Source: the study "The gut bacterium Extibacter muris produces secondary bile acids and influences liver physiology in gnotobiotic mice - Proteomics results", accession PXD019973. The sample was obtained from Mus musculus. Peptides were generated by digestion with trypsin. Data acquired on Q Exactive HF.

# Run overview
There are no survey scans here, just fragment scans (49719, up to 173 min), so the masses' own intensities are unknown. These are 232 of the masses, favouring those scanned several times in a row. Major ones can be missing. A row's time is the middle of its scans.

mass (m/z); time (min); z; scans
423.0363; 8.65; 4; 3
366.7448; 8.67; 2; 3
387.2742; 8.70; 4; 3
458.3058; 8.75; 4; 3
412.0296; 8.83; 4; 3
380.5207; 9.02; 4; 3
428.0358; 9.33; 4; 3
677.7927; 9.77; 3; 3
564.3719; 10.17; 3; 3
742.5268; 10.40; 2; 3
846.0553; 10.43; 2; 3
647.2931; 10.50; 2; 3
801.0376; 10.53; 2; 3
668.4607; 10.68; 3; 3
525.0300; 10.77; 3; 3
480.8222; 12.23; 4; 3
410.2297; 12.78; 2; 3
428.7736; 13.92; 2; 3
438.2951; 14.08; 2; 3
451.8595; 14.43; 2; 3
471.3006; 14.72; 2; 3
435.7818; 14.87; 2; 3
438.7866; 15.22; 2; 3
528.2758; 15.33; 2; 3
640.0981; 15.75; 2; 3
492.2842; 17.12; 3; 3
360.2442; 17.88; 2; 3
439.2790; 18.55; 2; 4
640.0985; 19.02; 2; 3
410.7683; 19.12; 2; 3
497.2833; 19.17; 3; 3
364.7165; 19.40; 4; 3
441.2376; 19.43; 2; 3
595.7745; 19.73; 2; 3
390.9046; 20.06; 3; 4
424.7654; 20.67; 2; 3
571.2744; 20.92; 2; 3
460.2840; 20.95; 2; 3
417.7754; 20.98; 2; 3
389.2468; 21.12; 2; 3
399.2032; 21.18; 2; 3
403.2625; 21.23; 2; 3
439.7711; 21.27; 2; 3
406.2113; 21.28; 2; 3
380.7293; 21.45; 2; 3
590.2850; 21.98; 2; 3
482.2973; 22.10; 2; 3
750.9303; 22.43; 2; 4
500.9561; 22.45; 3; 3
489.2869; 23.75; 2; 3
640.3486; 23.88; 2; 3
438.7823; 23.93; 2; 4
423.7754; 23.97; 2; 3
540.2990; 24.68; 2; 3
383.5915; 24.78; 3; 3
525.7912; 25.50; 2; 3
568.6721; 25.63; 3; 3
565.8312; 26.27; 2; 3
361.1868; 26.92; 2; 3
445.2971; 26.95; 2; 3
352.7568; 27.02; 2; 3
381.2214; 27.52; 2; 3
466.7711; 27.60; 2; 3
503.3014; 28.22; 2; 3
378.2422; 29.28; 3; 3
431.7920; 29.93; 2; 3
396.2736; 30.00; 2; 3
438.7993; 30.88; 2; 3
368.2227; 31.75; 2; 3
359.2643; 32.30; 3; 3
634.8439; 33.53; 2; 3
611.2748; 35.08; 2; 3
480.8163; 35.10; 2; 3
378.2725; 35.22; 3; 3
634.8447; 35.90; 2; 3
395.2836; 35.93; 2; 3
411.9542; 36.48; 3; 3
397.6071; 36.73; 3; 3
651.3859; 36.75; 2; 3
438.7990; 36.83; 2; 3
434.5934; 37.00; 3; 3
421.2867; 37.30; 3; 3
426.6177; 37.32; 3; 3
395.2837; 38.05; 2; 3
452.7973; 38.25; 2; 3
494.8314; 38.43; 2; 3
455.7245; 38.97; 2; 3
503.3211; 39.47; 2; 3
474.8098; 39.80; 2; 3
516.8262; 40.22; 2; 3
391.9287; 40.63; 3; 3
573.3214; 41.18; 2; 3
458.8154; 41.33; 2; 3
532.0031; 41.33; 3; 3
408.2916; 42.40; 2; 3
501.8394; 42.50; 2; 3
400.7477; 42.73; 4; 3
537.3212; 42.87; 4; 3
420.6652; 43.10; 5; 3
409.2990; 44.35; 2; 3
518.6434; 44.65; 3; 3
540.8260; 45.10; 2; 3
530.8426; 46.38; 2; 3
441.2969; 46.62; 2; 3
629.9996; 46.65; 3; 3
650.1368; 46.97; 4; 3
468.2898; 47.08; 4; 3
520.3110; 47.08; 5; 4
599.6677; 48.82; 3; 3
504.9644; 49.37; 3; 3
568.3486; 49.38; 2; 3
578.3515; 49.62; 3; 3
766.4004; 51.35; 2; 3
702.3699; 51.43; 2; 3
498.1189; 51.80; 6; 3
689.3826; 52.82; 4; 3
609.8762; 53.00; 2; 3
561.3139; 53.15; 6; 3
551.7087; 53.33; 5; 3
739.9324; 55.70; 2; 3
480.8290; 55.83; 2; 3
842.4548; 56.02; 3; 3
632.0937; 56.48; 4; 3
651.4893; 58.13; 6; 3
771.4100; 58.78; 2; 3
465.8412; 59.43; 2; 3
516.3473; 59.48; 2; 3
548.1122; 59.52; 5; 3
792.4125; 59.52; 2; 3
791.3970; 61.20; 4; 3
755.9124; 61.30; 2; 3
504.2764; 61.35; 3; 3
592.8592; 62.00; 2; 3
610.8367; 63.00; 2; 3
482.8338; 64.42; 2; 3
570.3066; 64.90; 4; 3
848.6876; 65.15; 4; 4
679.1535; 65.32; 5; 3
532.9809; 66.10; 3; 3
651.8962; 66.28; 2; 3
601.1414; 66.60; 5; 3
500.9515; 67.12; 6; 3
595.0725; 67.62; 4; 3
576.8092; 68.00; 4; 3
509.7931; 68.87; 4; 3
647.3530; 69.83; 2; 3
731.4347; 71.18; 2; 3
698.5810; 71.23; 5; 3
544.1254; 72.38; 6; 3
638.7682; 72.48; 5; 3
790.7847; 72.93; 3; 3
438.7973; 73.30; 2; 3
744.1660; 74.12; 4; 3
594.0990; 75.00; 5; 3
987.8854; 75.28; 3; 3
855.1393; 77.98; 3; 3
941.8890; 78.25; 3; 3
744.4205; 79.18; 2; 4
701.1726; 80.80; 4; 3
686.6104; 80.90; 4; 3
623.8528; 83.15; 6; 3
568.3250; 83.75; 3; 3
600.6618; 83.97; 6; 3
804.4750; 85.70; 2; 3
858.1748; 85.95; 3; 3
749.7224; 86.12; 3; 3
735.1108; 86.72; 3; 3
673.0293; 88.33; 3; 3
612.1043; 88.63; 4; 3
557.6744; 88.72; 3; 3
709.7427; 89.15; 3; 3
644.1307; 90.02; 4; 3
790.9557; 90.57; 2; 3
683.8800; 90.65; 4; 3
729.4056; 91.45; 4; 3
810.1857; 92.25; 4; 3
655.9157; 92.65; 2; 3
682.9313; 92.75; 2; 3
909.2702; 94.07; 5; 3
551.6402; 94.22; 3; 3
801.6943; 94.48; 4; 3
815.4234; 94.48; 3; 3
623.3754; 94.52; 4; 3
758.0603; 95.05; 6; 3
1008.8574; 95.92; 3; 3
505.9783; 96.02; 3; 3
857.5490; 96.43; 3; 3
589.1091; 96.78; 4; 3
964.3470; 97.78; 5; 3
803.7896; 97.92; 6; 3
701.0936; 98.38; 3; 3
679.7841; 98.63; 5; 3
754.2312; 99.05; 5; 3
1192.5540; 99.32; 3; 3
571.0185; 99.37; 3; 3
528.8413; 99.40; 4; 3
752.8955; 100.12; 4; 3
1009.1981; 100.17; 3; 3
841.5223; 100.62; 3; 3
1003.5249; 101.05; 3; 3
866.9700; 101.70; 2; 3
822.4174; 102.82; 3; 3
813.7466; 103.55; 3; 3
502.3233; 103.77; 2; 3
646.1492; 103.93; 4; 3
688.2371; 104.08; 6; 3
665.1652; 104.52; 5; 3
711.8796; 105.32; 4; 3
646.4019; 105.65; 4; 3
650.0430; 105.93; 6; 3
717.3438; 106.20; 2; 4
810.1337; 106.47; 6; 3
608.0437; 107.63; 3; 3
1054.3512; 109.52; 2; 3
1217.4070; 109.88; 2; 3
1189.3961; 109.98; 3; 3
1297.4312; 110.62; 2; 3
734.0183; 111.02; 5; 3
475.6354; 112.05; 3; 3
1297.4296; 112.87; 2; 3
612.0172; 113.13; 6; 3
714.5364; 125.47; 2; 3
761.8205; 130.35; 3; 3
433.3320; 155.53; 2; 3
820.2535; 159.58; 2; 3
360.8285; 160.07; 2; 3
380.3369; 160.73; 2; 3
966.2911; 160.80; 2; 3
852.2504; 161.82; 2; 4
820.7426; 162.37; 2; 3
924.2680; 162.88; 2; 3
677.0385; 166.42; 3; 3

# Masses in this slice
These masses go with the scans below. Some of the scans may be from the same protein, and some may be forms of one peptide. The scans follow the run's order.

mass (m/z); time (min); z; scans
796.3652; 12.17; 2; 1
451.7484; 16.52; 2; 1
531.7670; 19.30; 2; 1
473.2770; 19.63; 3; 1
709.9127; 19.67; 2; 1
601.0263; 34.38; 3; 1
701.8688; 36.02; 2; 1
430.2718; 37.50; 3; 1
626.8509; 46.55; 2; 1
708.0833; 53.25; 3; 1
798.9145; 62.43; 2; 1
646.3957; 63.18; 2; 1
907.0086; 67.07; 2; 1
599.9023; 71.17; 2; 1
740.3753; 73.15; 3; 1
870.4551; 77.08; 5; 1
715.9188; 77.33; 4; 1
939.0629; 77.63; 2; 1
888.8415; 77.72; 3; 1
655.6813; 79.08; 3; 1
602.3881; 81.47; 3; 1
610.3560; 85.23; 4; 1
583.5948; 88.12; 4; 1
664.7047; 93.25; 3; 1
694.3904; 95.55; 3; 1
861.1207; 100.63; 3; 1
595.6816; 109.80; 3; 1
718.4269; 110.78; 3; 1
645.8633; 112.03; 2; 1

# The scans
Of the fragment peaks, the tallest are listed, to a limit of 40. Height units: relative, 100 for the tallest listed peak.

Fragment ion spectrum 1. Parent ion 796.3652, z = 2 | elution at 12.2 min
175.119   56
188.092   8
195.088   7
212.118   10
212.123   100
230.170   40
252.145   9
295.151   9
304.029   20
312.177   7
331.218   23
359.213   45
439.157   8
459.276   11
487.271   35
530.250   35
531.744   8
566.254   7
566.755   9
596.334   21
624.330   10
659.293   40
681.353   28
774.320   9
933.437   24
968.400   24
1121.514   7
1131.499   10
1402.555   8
Interpreted peaks: 175.119 (y_1) | 312.177 (y_2) | 530.250 (y_4) | 659.293 (y_5) | 774.320 (y_6) | 968.400 (y_8) | 359.213 (b_1) | 487.271 (b_2) | 624.330 (b_3) | 681.353 (b_4) | 933.437 (b_6) | 531.744 (b_7(2+)) | 295.151 (y_2-17) | 1131.499 (b_8-18) | 566.254 (b_8-18(2+)) | 331.218 (a_1) | 459.276 (a_2) | 596.334 (a_3) | 195.088 (internal HG) | 439.157 (internal GHDE) | 230.170 (tag ion) | 566.755 (b_8-18(2+) iso1)
ID: (+229.16)-EQHGHDESMHR [near certain]
Protein: Probable D-lactate dehydrogenase, mitochondrial (Ldhd, Q7TNG8)

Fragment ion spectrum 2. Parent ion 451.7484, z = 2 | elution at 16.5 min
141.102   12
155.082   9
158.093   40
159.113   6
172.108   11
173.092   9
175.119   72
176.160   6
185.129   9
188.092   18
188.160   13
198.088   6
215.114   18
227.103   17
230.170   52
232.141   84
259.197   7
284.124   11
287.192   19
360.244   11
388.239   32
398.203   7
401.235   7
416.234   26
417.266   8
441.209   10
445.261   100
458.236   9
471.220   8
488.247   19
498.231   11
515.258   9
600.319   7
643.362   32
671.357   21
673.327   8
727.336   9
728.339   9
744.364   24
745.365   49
Interpreted peaks: 175.119 (y_1) | 232.141 (y_2) | 458.236 (y_4) | 515.258 (y_5) | 287.192 (b_1) | 388.239 (b_2) | 445.261 (b_3) | 671.357 (b_5) | 158.093 (y_1-17) | 215.114 (y_2-17) | 441.209 (y_4-17) | 498.231 (y_5-17) | 259.197 (a_1) | 360.244 (a_2) | 417.266 (a_3) | 643.362 (a_5) | 155.082 (internal GP) | 227.103 (internal PE) | 284.124 (internal GPE) | 230.170 (tag ion)
ID: (+229.16)-GTGPEGR [near certain]
Protein: Dihydrolipoyllysine-residue acetyltransferase component of pyruvate dehydrogenase complex, mitochondrial (Dlat, Q8BMF4)

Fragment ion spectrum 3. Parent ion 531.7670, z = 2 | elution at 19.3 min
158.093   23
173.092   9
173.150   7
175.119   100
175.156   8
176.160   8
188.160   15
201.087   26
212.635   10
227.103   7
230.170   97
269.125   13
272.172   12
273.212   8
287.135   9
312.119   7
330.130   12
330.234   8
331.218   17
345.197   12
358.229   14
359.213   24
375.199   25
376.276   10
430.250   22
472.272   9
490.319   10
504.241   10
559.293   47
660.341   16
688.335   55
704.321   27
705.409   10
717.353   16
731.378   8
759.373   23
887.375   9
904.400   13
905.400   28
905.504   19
Interpreted peaks: 175.119 (y_1) | 375.199 (y_3) | 504.241 (y_4) | 704.321 (y_6) | 359.213 (b_1) | 430.250 (b_2) | 559.293 (b_3) | 688.335 (b_4) | 759.373 (b_5) | 158.093 (y_1-17) | 287.135 (y_2-17) | 331.218 (a_1) | 660.341 (a_4) | 731.378 (a_5) | 173.092 (internal AE-28) | 201.087 (internal AE) | 312.119 (internal AEE-18) | 330.130 (internal AEE) | 230.170 (tag ion)
ID: (+229.16)-EAEEAER [near certain]
Protein: DDRGK domain-containing protein 1 (Ddrgk1, Q80WW9) (or a close relative)

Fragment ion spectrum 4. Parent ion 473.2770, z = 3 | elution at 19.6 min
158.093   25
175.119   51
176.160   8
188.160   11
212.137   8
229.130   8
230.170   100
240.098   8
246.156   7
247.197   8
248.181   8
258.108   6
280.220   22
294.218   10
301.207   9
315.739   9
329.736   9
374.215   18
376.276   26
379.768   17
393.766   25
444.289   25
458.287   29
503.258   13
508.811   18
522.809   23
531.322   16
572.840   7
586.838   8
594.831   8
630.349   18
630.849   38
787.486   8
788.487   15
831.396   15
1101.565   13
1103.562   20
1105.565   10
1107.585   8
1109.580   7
Interpreted peaks: 175.119 (y_1) | 246.156 (y_2) | 374.215 (y_3) | 503.258 (y_4) | 831.396 (y_7) | 294.218 (b_1(2+)) | 329.736 (b_2(2+)) | 393.766 (b_3(2+)) | 458.287 (b_4(2+)) | 522.809 (b_5(2+)) | 586.838 (b_6(2+)) | 158.093 (y_1-17) | 229.130 (y_2-17) | 230.170 (tag ion)
ID: (+229.16)-K(+229.16)AQEEQAR [near certain]
Protein: DDRGK domain-containing protein 1 (Ddrgk1, Q80WW9)

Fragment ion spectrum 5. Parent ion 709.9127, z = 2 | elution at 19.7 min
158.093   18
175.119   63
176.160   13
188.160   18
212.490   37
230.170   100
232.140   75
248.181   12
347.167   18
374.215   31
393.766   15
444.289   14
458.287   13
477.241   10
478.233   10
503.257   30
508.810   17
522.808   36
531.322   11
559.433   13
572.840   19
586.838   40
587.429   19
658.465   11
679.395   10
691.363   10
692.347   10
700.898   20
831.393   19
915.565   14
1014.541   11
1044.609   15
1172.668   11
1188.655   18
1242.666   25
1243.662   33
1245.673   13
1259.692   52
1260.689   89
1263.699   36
Interpreted peaks: 175.119 (y_1) | 374.215 (y_3) | 503.257 (y_4) | 831.393 (y_7) | 587.429 (b_1) | 658.465 (b_2) | 915.565 (b_4) | 458.287 (b_4(2+)) | 1044.609 (b_5) | 522.808 (b_5(2+)) | 1172.668 (b_6) | 586.838 (b_6(2+)) | 158.093 (y_1-17) | 559.433 (a_1) | 700.898 (parent-17(2+)) | 230.170 (tag ion)
ID: (+229.16)-K(+229.16)AQEEQAR with an M+1 precursor [near certain]
Protein: DDRGK domain-containing protein 1 (Ddrgk1, Q80WW9)

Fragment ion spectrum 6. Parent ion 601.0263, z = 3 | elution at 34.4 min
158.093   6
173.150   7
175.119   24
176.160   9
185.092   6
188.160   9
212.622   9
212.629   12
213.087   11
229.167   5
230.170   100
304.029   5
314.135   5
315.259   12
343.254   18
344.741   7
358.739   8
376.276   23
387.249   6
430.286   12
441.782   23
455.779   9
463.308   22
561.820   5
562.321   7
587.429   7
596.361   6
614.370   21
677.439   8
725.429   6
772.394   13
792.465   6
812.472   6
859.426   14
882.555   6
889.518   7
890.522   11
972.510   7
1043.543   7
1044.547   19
Interpreted peaks: 376.276 (y_1) | 463.308 (y_2) | 677.439 (y_4) | 792.465 (y_5) | 889.518 (y_6) | 587.429 (b_1) | 358.739 (b_2(2+)) | 387.249 (b_3(2+)) | 455.779 (b_4(2+)) | 561.820 (b_6(2+)) | 230.170 (tag ion) | 562.321 (b_6(2+) iso1) | 890.522 (y_6 iso1)
ID: (+229.16)-K(+229.16)EGHPDTLSK(+229.16) with an M+2 precursor [near certain]
Protein: Protein S100-A9 (S100a9, P31725)

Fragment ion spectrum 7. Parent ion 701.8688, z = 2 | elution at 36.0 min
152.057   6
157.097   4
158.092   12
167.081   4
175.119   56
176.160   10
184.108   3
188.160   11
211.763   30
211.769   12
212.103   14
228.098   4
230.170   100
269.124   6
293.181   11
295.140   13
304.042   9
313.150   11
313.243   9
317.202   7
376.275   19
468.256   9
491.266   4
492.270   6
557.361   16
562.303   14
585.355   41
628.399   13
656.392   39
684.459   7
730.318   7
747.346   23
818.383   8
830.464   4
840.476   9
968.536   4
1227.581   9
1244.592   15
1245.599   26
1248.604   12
Interpreted peaks: 175.119 (y_1) | 747.346 (y_6) | 818.383 (y_7) | 228.098 (b_2) | 585.355 (b_3) | 656.392 (b_4) | 840.476 (b_6) | 968.536 (b_7) | 158.092 (y_1-17) | 730.318 (y_6-17) | 557.361 (a_3) | 628.399 (a_4) | 295.140 (internal PSQ-18) | 313.150 (internal PSQ) | 230.170 (tag ion)
ID: (+42.01)-ANK(+229.16)APSQMER [near certain]
Protein: Protein S100-A9 (S100a9, P31725)

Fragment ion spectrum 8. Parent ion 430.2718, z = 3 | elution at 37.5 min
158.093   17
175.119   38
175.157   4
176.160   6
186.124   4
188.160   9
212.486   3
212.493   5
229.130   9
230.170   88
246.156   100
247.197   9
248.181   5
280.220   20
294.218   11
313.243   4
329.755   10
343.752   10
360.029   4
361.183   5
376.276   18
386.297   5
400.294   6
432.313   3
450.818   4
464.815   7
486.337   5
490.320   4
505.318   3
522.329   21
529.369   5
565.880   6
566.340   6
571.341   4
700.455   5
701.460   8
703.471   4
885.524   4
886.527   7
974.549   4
Interpreted peaks: 175.119 (y_1) | 246.156 (y_2) | 361.183 (y_3) | 294.218 (b_1(2+)) | 343.752 (b_2(2+)) | 400.294 (b_3(2+)) | 464.815 (b_4(2+)) | 522.329 (b_5(2+)) | 158.093 (y_1-17) | 229.130 (y_2-17) | 230.170 (tag ion)
ID: (+229.16)-K(+229.16)VLEDAR [near certain]
Protein: Uncharacterized protein C1orf50 homolog (Q5EBG8)

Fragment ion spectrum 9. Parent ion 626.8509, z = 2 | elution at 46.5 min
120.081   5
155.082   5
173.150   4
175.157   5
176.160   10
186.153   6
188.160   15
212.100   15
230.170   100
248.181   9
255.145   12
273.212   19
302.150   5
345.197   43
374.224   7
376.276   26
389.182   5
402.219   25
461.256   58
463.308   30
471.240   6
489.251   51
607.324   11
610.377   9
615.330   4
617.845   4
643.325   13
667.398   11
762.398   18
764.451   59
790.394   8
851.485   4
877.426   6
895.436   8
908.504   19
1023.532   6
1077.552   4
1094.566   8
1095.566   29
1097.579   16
Interpreted peaks: 376.276 (y_1) | 463.308 (y_2) | 610.377 (y_3) | 667.398 (y_4) | 764.451 (y_5) | 851.485 (y_6) | 908.504 (y_7) | 345.197 (b_1) | 402.219 (b_2) | 489.251 (b_3) | 643.325 (b_5) | 790.394 (b_6) | 877.426 (b_7) | 471.240 (b_3-18) | 374.224 (a_2) | 461.256 (a_3) | 615.330 (a_5) | 762.398 (a_6) | 617.845 (parent-18(2+)) | 155.082 (internal PG) | 302.150 (internal PGF) | 389.182 (internal SPGF) | 120.081 (imm. F) | 230.170 (tag ion)
ID: (+229.16)-DGSPGFSK(+229.16) [near certain]
Protein: Glycine N-methyltransferase (Gnmt, Q9QXF8)

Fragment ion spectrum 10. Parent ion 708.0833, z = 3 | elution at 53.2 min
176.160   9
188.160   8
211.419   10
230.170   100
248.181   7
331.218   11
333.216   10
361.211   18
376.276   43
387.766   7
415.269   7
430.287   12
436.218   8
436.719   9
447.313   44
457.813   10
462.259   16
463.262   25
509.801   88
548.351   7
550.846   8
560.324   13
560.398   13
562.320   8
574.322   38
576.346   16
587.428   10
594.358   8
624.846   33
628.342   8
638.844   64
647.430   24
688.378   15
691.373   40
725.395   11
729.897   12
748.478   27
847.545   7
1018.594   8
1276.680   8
Interpreted peaks: 628.342 (y_6) | 725.395 (y_7) | 463.262 (y_9(2+)) | 587.428 (b_1) | 415.269 (b_4(2+)) | 550.846 (b_7(2+)) | 638.844 (y_13-17(2+)) | 230.170 (tag ion)
ID: (+229.16)-K(+229.16)GQGLTGPSLPPGTPTR [very likely]
Protein: Peroxisomal bifunctional enzyme (Ehhadh, Q9DBM2)

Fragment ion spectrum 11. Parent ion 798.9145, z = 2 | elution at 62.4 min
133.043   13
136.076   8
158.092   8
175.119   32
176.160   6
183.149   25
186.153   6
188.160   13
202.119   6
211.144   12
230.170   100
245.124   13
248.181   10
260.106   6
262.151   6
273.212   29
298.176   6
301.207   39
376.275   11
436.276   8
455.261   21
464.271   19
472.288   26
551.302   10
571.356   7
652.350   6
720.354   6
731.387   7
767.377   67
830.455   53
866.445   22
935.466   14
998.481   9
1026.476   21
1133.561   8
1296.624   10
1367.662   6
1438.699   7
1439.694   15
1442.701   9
Interpreted peaks: 175.119 (y_1) | 262.151 (y_2) | 472.288 (y_4) | 571.356 (y_5) | 731.387 (y_6) | 830.455 (y_7) | 1133.561 (y_10) | 1296.624 (y_11) | 301.207 (b_1) | 464.271 (b_2) | 551.302 (b_3) | 652.350 (b_4) | 767.377 (b_5) | 866.445 (b_6) | 1026.476 (b_7) | 158.092 (y_1-17) | 245.124 (y_2-17) | 455.261 (y_4-17) | 273.212 (a_1) | 436.276 (a_2) | 998.481 (a_7) | 183.149 (internal PI-28) | 211.144 (internal PI) | 260.106 (internal VC(+57.02)) | 298.176 (internal PIS) | 133.043 (imm. C(cam)) | 136.076 (imm. Y) | 230.170 (tag ion)
ID: (+229.16)-AYSTDVC(+57.02)VPISR [near certain]
Protein: Probable D-lactate dehydrogenase, mitochondrial (Ldhd, Q7TNG8)

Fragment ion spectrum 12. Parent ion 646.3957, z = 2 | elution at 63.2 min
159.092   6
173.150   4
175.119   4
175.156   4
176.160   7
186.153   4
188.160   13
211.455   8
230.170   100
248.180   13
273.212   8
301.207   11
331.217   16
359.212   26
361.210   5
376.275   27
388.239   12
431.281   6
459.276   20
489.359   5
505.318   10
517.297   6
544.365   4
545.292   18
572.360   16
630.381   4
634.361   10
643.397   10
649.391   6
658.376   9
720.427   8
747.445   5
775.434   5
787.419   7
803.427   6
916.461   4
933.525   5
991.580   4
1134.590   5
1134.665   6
Interpreted peaks: 376.275 (y_1) | 489.359 (y_2) | 649.391 (y_3) | 720.427 (y_4) | 991.580 (y_7) | 301.207 (b_1) | 388.239 (b_2) | 459.276 (b_3) | 572.360 (b_4) | 643.397 (b_5) | 803.427 (b_6) | 273.212 (a_1) | 431.281 (a_3) | 544.365 (a_4) | 775.434 (a_6) | 230.170 (tag ion)
ID: (+229.16)-ASALAC(+57.02)LK(+229.16) [near certain]
Protein: Dihydrolipoyllysine-residue acetyltransferase component of pyruvate dehydrogenase complex, mitochondrial (Dlat, Q8BMF4)

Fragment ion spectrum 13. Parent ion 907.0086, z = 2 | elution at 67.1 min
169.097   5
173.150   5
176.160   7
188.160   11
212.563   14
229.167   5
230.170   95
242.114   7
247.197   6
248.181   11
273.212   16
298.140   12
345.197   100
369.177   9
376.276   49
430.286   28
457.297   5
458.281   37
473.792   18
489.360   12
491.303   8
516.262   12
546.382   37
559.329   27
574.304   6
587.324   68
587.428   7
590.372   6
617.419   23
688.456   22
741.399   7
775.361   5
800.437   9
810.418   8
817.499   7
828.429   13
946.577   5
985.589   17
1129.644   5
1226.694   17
Interpreted peaks: 376.276 (y_1) | 489.360 (y_2) | 546.382 (y_3) | 617.419 (y_4) | 688.456 (y_5) | 817.499 (y_6) | 985.589 (y_8) | 1129.644 (y_10) | 1226.694 (y_11) | 345.197 (b_1) | 458.281 (b_2) | 587.324 (b_3) | 741.399 (b_5) | 828.429 (b_6) | 810.418 (b_6-18) | 430.286 (a_2) | 559.329 (a_3) | 800.437 (a_6) | 169.097 (internal PA) | 242.114 (internal PGS) | 298.140 (internal PAE) | 369.177 (internal PAEA) | 230.170 (tag ion)
ID: (+229.16)-DIEPGSPAEAAGLK(+229.16) [near certain]
Protein: Na(+)/H(+) exchange regulatory cofactor NHE-RF3 (Pdzk1, Q9JIL4)

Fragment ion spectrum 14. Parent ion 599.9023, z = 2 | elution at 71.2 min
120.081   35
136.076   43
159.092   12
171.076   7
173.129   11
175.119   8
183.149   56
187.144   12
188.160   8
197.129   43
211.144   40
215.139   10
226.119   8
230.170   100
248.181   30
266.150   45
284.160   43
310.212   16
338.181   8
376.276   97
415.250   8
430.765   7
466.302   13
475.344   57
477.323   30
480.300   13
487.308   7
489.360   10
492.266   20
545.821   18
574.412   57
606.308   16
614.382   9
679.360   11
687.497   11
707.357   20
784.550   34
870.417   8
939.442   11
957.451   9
Interpreted peaks: 376.276 (y_1) | 475.344 (y_2) | 574.412 (y_3) | 687.497 (y_4) | 784.550 (y_5) | 215.139 (b_2) | 197.129 (b_2-18) | 284.160 (b_3-18) | 187.144 (a_2) | 310.212 (internal PIV) | 230.170 (tag ion)
ID: LTSLPIVVK(+229.16) [near certain]
Protein: 2-Hydroxyacid oxidase 1 (Hao1, Q9WU19)

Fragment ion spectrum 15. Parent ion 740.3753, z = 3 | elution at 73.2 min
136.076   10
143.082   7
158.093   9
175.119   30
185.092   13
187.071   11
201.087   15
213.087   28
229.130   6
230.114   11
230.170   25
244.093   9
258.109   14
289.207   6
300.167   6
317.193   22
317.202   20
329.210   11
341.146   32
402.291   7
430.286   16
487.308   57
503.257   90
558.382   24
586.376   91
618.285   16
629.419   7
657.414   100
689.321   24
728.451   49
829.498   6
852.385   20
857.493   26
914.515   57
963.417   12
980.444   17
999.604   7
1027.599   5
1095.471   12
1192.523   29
Interpreted peaks: 175.119 (y_1) | 317.193 (y_3) | 503.257 (y_5) | 618.285 (y_6) | 689.321 (y_7) | 852.385 (y_8) | 980.444 (y_9) | 1095.471 (y_10) | 1192.523 (y_11) | 317.202 (b_1) | 430.286 (b_2) | 487.308 (b_3) | 586.376 (b_4) | 657.414 (b_5) | 728.451 (b_6) | 857.493 (b_7) | 914.515 (b_8) | 1027.599 (b_9) | 158.093 (y_1-17) | 229.130 (y_2-17) | 300.167 (y_3-17) | 963.417 (y_9-17) | 289.207 (a_1) | 402.291 (a_2) | 558.382 (a_4) | 629.419 (a_5) | 829.498 (a_7) | 999.604 (a_9) | 143.082 (internal AA) | 185.092 (internal PD-28) | 187.071 (internal EG) | 201.087 (internal AE) | 213.087 (internal PD) | 244.093 (internal DQ) | 258.109 (internal AEG) | 341.146 (internal PDQ) | 136.076 (imm. Y) | 230.170 (tag ion)
ID: (+229.16)-SLGVAAEGLPDQYADGEAAR [near certain]
Protein: Glycine N-methyltransferase (Gnmt, Q9QXF8)

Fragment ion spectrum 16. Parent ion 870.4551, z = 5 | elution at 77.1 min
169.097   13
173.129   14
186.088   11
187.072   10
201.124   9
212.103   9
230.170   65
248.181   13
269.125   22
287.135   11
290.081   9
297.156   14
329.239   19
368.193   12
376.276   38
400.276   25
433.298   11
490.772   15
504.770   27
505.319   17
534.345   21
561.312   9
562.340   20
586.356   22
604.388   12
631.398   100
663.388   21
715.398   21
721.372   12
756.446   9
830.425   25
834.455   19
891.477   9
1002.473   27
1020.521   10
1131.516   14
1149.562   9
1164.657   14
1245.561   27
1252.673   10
Interpreted peaks: 376.276 (y_1) | 433.298 (y_2) | 534.345 (y_3) | 631.398 (y_4) | 1164.657 (y_9) | 1252.673 (y_19(2+)) | 329.239 (b_1) | 400.276 (b_2) | 586.356 (b_3) | 715.398 (b_4) | 830.425 (b_5) | 1002.473 (b_7) | 1131.516 (b_8) | 1245.561 (b_9) | 169.097 (internal PA) | 173.129 (internal TV-28) | 186.088 (internal GQ) | 187.072 (internal EG) | 201.124 (internal TV) | 269.125 (internal GQT-18) | 287.135 (internal GQT) | 297.156 (internal PAQ) | 230.170 (tag ion)
ID: (+229.16)-VAWEDGDENVGQTVIPAQEEEGIEK(+229.16)PAEVHPTGK(+229.16) with an M+2 precursor [very likely]
Protein: DDRGK domain-containing protein 1 (Ddrgk1, Q80WW9)

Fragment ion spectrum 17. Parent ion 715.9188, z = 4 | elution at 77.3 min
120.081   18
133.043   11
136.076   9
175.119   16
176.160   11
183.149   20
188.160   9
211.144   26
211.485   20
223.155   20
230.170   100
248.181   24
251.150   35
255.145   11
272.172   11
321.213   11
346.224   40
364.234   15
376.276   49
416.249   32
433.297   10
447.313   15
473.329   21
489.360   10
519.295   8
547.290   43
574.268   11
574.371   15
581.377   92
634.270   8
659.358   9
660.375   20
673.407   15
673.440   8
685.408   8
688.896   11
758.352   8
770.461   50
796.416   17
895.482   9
Interpreted peaks: 175.119 (y_1) | 272.172 (y_2) | 581.377 (y_5) | 688.896 (y_10(2+)) | 251.150 (b_2) | 364.234 (b_3) | 574.371 (b_5) | 673.440 (b_6) | 255.145 (y_2-17) | 346.224 (b_3-18) | 223.155 (a_2) | 659.358 (internal GEK(+229.16)D) | 133.043 (imm. C(cam)) | 230.170 (tag ion)
ID: HLLPLVQC(+57.02)PTLIVHGEK(+229.16)DPLVPR [very likely]
Protein: Serine hydrolase BPHL (Bphl, Q8R164)

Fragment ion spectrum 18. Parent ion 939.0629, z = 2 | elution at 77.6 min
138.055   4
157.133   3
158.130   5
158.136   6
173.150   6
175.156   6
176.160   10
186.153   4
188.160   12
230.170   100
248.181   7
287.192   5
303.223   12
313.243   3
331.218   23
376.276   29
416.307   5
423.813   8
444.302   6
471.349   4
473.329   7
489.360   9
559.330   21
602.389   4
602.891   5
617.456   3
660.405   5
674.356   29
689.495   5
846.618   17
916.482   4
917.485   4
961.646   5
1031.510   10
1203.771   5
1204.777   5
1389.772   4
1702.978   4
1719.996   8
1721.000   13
Interpreted peaks: 376.276 (y_1) | 489.360 (y_2) | 846.618 (y_3) | 961.646 (y_4) | 1203.771 (y_6) | 602.389 (y_6(2+)) | 331.218 (b_1) | 444.302 (b_2) | 559.330 (b_3) | 674.356 (b_4) | 916.482 (b_6) | 1031.510 (b_7) | 471.349 (y_2-18) | 303.223 (a_1) | 416.307 (a_2) | 230.170 (tag ion) | 602.891 (y_6(2+) iso1) | 917.485 (b_6 iso1) | 1204.777 (y_6 iso1)
ID: (+229.16)-TIDDLEDK(+229.16)LK(+229.16) [near certain]
Protein: Isoform 2 of Tropomyosin alpha-3 chain (Tpm3, P21107-2) (or a close relative)

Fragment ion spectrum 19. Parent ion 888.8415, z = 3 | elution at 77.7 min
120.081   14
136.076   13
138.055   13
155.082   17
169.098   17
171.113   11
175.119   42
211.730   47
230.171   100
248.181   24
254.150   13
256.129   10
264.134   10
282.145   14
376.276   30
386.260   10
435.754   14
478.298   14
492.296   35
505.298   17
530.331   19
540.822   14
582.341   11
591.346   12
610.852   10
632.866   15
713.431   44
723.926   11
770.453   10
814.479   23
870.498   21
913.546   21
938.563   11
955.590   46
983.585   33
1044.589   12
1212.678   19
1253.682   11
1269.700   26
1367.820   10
Interpreted peaks: 175.119 (y_1) | 713.431 (y_7) | 814.479 (y_8) | 913.546 (y_9) | 1044.589 (y_10) | 1212.678 (y_12) | 1269.700 (y_13) | 870.498 (b_7) | 435.754 (b_7(2+)) | 983.585 (b_8) | 492.296 (b_8(2+)) | 540.822 (b_9(2+)) | 591.346 (b_10(2+)) | 582.341 (b_10-18(2+)) | 632.866 (b_11-18(2+)) | 955.590 (a_8) | 155.082 (internal GP) | 169.098 (internal PA) | 171.113 (internal GL) | 254.150 (internal PGV) | 256.129 (internal PAS) | 230.171 (tag ion)
ID: (+229.16)-RPASTAGLPTTLGPAMVTPGVATIR [very likely]
Protein: Protein MTSS 1 (Mtss1, Q8R1S4)

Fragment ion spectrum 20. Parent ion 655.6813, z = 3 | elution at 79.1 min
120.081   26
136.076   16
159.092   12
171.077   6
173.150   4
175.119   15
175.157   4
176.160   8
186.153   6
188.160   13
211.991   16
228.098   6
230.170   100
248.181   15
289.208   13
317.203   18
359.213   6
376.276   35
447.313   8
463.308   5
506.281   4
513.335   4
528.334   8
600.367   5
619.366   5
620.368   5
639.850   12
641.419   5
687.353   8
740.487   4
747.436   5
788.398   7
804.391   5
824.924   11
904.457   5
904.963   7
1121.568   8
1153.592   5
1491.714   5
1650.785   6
Interpreted peaks: 376.276 (y_1) | 447.313 (y_2) | 639.850 (y_9(2+)) | 824.924 (y_13(2+)) | 317.203 (b_1) | 687.353 (b_5) | 788.398 (b_6) | 289.208 (a_1) | 120.081 (imm. F) | 136.076 (imm. Y) | 230.170 (tag ion)
ID: (+229.16)-SPASDTYIVFGEAK(+229.16) with a sodium ion in place of a proton (+21.982 Da) (unlocalised) [toss-up]
Protein: Nascent polypeptide-associated complex subunit alpha (Naca, Q60817), if the peptide is right

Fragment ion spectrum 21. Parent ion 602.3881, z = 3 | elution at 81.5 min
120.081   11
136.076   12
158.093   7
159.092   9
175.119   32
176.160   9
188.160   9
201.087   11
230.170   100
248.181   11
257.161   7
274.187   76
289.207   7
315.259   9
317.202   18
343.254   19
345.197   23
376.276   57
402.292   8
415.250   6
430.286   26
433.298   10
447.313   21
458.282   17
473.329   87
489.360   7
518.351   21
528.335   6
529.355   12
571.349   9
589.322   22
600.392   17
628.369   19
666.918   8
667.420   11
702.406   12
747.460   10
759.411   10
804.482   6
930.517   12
Interpreted peaks: 376.276 (y_1) | 473.329 (y_2) | 317.202 (b_1) | 430.286 (b_2) | 529.355 (b_3) | 600.392 (b_4) | 747.460 (b_5) | 666.918 (b_8(2+)) | 289.207 (a_1) | 402.292 (a_2) | 120.081 (imm. F) | 230.170 (tag ion) | 667.420 (b_8(2+) iso1)
ID: (+229.16)-SIVAFLK(+229.16)DPK(+229.16) [near certain]
Protein: Protein disulfide-isomerase A5 (Pdia5, Q921X9)
Likely also present: (+229.16)-LPMGMTAENLAAK(+229.16), 3+, precursor 602.34. Ions: 447.313 (y_2) | 518.351 (y_3) | 571.349 (b_3) | 628.369 (b_4) | 759.411 (b_5)

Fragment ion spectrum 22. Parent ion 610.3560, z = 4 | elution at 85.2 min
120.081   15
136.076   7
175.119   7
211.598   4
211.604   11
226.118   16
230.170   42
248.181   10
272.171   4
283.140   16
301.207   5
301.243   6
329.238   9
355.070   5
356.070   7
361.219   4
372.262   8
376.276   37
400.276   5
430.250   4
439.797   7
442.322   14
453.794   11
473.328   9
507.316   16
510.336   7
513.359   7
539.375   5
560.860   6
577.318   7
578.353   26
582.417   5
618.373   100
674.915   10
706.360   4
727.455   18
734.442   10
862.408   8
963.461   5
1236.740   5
Interpreted peaks: 376.276 (y_1) | 507.316 (y_2) | 578.353 (y_3) | 734.442 (y_5) | 372.262 (b_3(2+)) | 453.794 (b_4(2+)) | 510.336 (b_5(2+)) | 560.860 (b_6(2+)) | 618.373 (b_7(2+)) | 674.915 (b_8(2+)) | 226.118 (internal PQ) | 283.140 (internal PQG) | 136.076 (imm. Y) | 230.170 (tag ion)
ID: (+229.16)-K(+229.16)GVYLTDIMPQGVAMK(+229.16) [near certain]
Protein: Na(+)/H(+) exchange regulatory cofactor NHE-RF3 (Pdzk1, Q9JIL4)

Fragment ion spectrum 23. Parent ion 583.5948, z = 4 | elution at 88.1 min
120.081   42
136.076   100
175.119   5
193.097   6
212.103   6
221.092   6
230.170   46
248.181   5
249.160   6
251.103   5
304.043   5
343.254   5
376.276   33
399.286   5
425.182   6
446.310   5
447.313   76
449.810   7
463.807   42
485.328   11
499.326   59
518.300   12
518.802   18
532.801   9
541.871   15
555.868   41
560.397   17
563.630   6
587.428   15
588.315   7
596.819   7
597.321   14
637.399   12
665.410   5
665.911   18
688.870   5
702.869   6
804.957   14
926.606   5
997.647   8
Interpreted peaks: 376.276 (y_1) | 447.313 (y_2) | 560.397 (y_3) | 587.428 (b_1) | 399.286 (b_3(2+)) | 926.606 (b_4) | 463.807 (b_4(2+)) | 997.647 (b_5) | 499.326 (b_5(2+)) | 555.868 (b_6(2+)) | 637.399 (b_7(2+)) | 665.911 (b_8(2+)) | 804.957 (b_10(2+)) | 193.097 (internal YG-28) | 221.092 (internal YG) | 136.076 (imm. Y) | 230.170 (tag ion)
ID: (+229.16)-K(+229.16)PLEALYGYDYLAK(+229.16) [near certain]
Protein: Serine hydrolase BPHL (Bphl, Q8R164)

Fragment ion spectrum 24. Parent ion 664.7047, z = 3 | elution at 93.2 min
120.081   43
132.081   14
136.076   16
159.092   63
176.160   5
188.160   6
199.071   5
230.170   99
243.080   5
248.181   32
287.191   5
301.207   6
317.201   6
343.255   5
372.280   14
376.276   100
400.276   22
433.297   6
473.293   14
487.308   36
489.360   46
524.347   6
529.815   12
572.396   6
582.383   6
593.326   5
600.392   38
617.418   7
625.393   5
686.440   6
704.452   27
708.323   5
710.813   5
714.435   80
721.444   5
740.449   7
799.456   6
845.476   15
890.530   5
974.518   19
Interpreted peaks: 376.276 (y_1) | 489.360 (y_2) | 617.418 (y_3) | 704.452 (y_4) | 890.530 (y_5) | 287.191 (b_1) | 400.276 (b_2) | 487.308 (b_3) | 600.392 (b_4) | 714.435 (b_5) | 845.476 (b_6) | 974.518 (b_7) | 686.440 (y_4-18) | 582.383 (b_4-18) | 372.280 (a_2) | 572.396 (a_4) | 159.092 (imm. W) | 230.170 (tag ion)
ID: (+229.16)-GISLNMEQWSQLK(+229.16) [near certain]
Protein: Activated RNA polymerase II transcriptional coactivator p15 (Sub1, P11031)

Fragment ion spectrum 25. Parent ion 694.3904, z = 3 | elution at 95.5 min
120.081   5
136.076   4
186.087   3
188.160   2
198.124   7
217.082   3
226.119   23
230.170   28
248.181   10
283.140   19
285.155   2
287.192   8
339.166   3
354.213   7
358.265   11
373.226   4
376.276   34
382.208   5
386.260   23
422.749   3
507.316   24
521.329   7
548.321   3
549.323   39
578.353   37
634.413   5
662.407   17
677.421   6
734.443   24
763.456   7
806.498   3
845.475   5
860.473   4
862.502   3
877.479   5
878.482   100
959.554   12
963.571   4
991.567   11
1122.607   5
Relative to scan 22, the neutral mass is about 357.25 Da lighter. Recurring here: that scan's y_1, y_2, y_3 and y_5.
Interpreted peaks: 376.276 (y_1) | 507.316 (y_2) | 578.353 (y_3) | 677.421 (y_4) | 734.443 (y_5) | 862.502 (y_6) | 959.554 (y_7) | 287.192 (b_1) | 386.260 (b_2) | 549.323 (b_3) | 662.407 (b_4) | 763.456 (b_5) | 878.482 (b_6) | 991.567 (b_7) | 1122.607 (b_8) | 845.475 (y_6-17) | 860.473 (b_6-18) | 358.265 (a_2) | 521.329 (a_3) | 634.413 (a_4) | 963.571 (a_7) | 186.087 (internal QG) | 198.124 (internal PQ-28) | 217.082 (internal TD) | 226.119 (internal PQ) | 283.140 (internal PQG) | 285.155 (internal QGV) | 382.208 (internal PQGV) | 136.076 (imm. Y) | 230.170 (tag ion)
ID: (+229.16)-GVYLTDIMPQGVAMK(+229.16) [near certain]
Protein: Na(+)/H(+) exchange regulatory cofactor NHE-RF3 (Pdzk1, Q9JIL4)

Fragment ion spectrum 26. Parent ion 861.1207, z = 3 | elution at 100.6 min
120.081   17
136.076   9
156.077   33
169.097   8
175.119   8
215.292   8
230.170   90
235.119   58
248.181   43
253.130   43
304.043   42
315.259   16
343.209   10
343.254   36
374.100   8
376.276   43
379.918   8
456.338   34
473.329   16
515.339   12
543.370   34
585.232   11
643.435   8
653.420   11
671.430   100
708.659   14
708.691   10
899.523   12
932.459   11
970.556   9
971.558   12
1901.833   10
Interpreted peaks: 156.077 (y_1) | 253.130 (y_2) | 343.254 (b_1) | 456.338 (b_2) | 543.370 (b_3) | 671.430 (b_4) | 899.523 (b_6) | 970.556 (b_7) | 235.119 (y_2-18) | 653.420 (b_4-18) | 315.259 (a_1) | 643.435 (a_4) | 585.232 (internal PC(+57.02)TEP) | 120.081 (imm. F) | 230.170 (tag ion) | 971.558 (b_7 iso1)
ID: (+229.16)-LLSQPMALP(+15.99)PC(+57.02)TEPTFQGLPH with an M+2 precursor [long shot] / (+229.16)-LLSQPMALPP(+15.99)C(+57.02)TEPTFQGLPH with an M+2 precursor [long shot] / (+229.16)-LLSQPMALPPC(+57.02)TEP(+15.99)TFQGLPH with an M+2 precursor [long shot]
Protein: Uncharacterized protein C1orf50 homolog (Q5EBG8), if the peptide is right

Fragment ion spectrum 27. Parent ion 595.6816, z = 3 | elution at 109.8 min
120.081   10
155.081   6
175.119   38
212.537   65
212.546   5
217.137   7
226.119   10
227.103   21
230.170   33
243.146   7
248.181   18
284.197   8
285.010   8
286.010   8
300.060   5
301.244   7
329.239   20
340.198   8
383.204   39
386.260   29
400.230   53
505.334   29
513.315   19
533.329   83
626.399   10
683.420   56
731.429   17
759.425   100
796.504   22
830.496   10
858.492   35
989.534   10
Interpreted peaks: 175.119 (y_1) | 400.230 (y_4) | 513.315 (y_5) | 626.399 (y_6) | 683.420 (y_7) | 796.504 (y_8) | 329.239 (b_1) | 386.260 (b_2) | 533.329 (b_3) | 759.425 (b_5) | 858.492 (b_6) | 989.534 (b_7) | 383.204 (y_4-17) | 301.244 (a_1) | 505.334 (a_3) | 731.429 (a_5) | 830.496 (a_6) | 155.081 (internal PG) | 226.119 (internal PGA) | 227.103 (internal PE) | 284.197 (internal LGI) | 120.081 (imm. F) | 230.170 (tag ion)
ID: (+229.16)-VGFPEVMLGILPGAR [near certain]
Protein: Peroxisomal bifunctional enzyme (Ehhadh, Q9DBM2)

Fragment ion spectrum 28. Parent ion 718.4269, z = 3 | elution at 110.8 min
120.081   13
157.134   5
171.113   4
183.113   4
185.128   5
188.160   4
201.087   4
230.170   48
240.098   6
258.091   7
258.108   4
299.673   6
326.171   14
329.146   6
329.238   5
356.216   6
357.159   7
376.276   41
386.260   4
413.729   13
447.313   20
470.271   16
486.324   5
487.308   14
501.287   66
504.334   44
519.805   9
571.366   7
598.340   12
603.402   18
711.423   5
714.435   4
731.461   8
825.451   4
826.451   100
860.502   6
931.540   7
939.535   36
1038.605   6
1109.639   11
Interpreted peaks: 376.276 (y_1) | 504.334 (y_2) | 603.402 (y_3) | 731.461 (y_4) | 860.502 (y_5) | 931.540 (y_6) | 329.238 (b_1) | 386.260 (b_2) | 501.287 (b_3) | 598.340 (b_4) | 711.423 (b_5) | 826.451 (b_6) | 939.535 (b_7) | 1038.605 (b_8) | 1109.639 (b_9) | 486.324 (y_2-18) | 487.308 (y_2-17) | 714.435 (y_4-17) | 157.134 (internal AL-28) | 171.113 (internal VA) | 185.128 (internal AL) | 201.087 (internal AE) | 240.098 (internal EQ-18) | 258.108 (internal EQ) | 326.171 (internal DPL) | 329.146 (internal AEQ) | 230.170 (tag ion)
ID: (+229.16)-VGDPLDLVALAEQVQK(+229.16) [near certain]
Protein: Uncharacterized protein C1orf50 homolog (Q5EBG8)

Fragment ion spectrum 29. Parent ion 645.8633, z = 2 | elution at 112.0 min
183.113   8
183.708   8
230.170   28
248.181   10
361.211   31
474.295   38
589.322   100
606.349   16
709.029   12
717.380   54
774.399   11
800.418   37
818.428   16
Interpreted peaks: 361.211 (b_1) | 474.295 (b_2) | 589.322 (b_3) | 717.380 (b_4) | 818.428 (b_5) | 800.418 (b_5-18) | 230.170 (tag ion)
ID: (+229.16)-MLDQTLLDL [near certain]
Protein: Isoform 2 of Tropomyosin alpha-3 chain (Tpm3, P21107-2) (or a close relative)

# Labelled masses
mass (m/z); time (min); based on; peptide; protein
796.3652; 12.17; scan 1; (+229.16)-EQHGHDESMHR; Ldhd
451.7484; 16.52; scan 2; (+229.16)-GTGPEGR; Dlat
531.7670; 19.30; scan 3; (+229.16)-EAEEAER; Ddrgk1 (or a close relative)
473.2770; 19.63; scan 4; (+229.16)-K(+229.16)AQEEQAR; Ddrgk1
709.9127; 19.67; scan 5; (+229.16)-K(+229.16)AQEEQAR with an M+1 precursor; Ddrgk1
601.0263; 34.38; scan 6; (+229.16)-K(+229.16)EGHPDTLSK(+229.16) with an M+2 precursor; S100a9
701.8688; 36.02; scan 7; (+42.01)-ANK(+229.16)APSQMER; S100a9
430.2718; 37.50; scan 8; (+229.16)-K(+229.16)VLEDAR; Uncharacterized protein C1orf50 homolog (Q5EBG8)
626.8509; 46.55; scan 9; (+229.16)-DGSPGFSK(+229.16); Gnmt
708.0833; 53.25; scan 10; (+229.16)-K(+229.16)GQGLTGPSLPPGTPTR; Ehhadh
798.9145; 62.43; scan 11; (+229.16)-AYSTDVC(+57.02)VPISR; Ldhd
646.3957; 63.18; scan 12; (+229.16)-ASALAC(+57.02)LK(+229.16); Dlat
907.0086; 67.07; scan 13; (+229.16)-DIEPGSPAEAAGLK(+229.16); Pdzk1
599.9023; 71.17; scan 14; LTSLPIVVK(+229.16); Hao1
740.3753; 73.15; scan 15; (+229.16)-SLGVAAEGLPDQYADGEAAR; Gnmt
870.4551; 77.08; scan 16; (+229.16)-VAWEDGDENVGQTVIPAQEEEGIEK(+229.16)PAEVHPTGK(+229.16) with an M+2 precursor; Ddrgk1
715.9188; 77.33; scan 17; HLLPLVQC(+57.02)PTLIVHGEK(+229.16)DPLVPR; Bphl
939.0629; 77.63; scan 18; (+229.16)-TIDDLEDK(+229.16)LK(+229.16); Tpm3 (or a close relative)
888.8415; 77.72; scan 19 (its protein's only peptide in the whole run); (+229.16)-RPASTAGLPTTLGPAMVTPGVATIR; Mtss1 (rests on one peptide)
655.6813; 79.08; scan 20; (+229.16)-SPASDTYIVFGEAK(+229.16) with a sodium ion in place of a proton (+21.982 Da); the site is not settled (only a guess); Naca, if the peptide is right
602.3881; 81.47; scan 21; (+229.16)-SIVAFLK(+229.16)DPK(+229.16); Pdia5
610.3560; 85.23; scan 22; (+229.16)-K(+229.16)GVYLTDIMPQGVAMK(+229.16); Pdzk1
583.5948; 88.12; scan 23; (+229.16)-K(+229.16)PLEALYGYDYLAK(+229.16); Bphl
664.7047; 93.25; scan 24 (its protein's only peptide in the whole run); (+229.16)-GISLNMEQWSQLK(+229.16); Sub1 (rests on one peptide)
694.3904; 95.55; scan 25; (+229.16)-GVYLTDIMPQGVAMK(+229.16); Pdzk1
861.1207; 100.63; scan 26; (+229.16)-LLSQPMALP(+15.99)PC(+57.02)TEPTFQGLPH with an M+2 precursor (only a guess); Uncharacterized protein C1orf50 homolog (Q5EBG8), if the peptide is right
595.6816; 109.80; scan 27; (+229.16)-VGFPEVMLGILPGAR; Ehhadh
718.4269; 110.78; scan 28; (+229.16)-VGDPLDLVALAEQVQK(+229.16); Uncharacterized protein C1orf50 homolog (Q5EBG8)
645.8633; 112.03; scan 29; (+229.16)-MLDQTLLDL; Tpm3 (or a close relative)

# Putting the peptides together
- Scans 1 and 11: 2 peptides of Probable D-lactate dehydrogenase, mitochondrial (Ldhd, Q7TNG8). These scans cover residues 52-62 and 363-374 of its 484 residues.
- Scans 2 and 12: 2 peptides of Dihydrolipoyllysine-residue acetyltransferase component of pyruvate dehydrogenase complex, mitochondrial (Dlat, Q8BMF4). These scans cover residues 372-378 and 478-485 of its 642 residues.
- Scans 3, 4, 5 and 16: 3 peptides of DDRGK domain-containing protein 1 (Ddrgk1, Q80WW9). These scans cover residues 84-117, 137-143 and 177-184 of its 315 residues. 1 of the peptides could also come from a close relative.
- Scans 6 and 7: 2 peptides of Protein S100-A9 (S100a9, P31725). These scans cover residues 2-11 and 26-35 of its 113 residues.
- Scans 8 and 28: 2 peptides of Uncharacterized protein C1orf50 homolog (Q5EBG8). These scans cover residues 50-65 and 94-100 of its 199 residues. Scan 26 may belong here too.
- Scans 9 and 15: 2 peptides of Glycine N-methyltransferase (Gnmt, Q9QXF8). These scans cover residues 10-29 and 231-238 of its 293 residues.
- Scans 10 and 27: 2 peptides of Peroxisomal bifunctional enzyme (Ehhadh, Q9DBM2). These scans cover residues 118-132 and 530-546 of its 718 residues.
- Scans 13, 22 and 25: 3 peptides of Na(+)/H(+) exchange regulatory cofactor NHE-RF3 (Pdzk1, Q9JIL4). These scans cover residues 156-171 and 270-283 of its 519 residues.
- Scans 17 and 23: 2 peptides of Serine hydrolase BPHL (Bphl, Q8R164). These scans cover residues 191-204 and 227-249 of its 291 residues.
- Scans 18 and 29: 2 peptides of Isoform 2 of Tropomyosin alpha-3 chain (Tpm3, P21107-2). These scans cover residues 216-225 and 237-245 of its 248 residues. Each could also come from a close relative.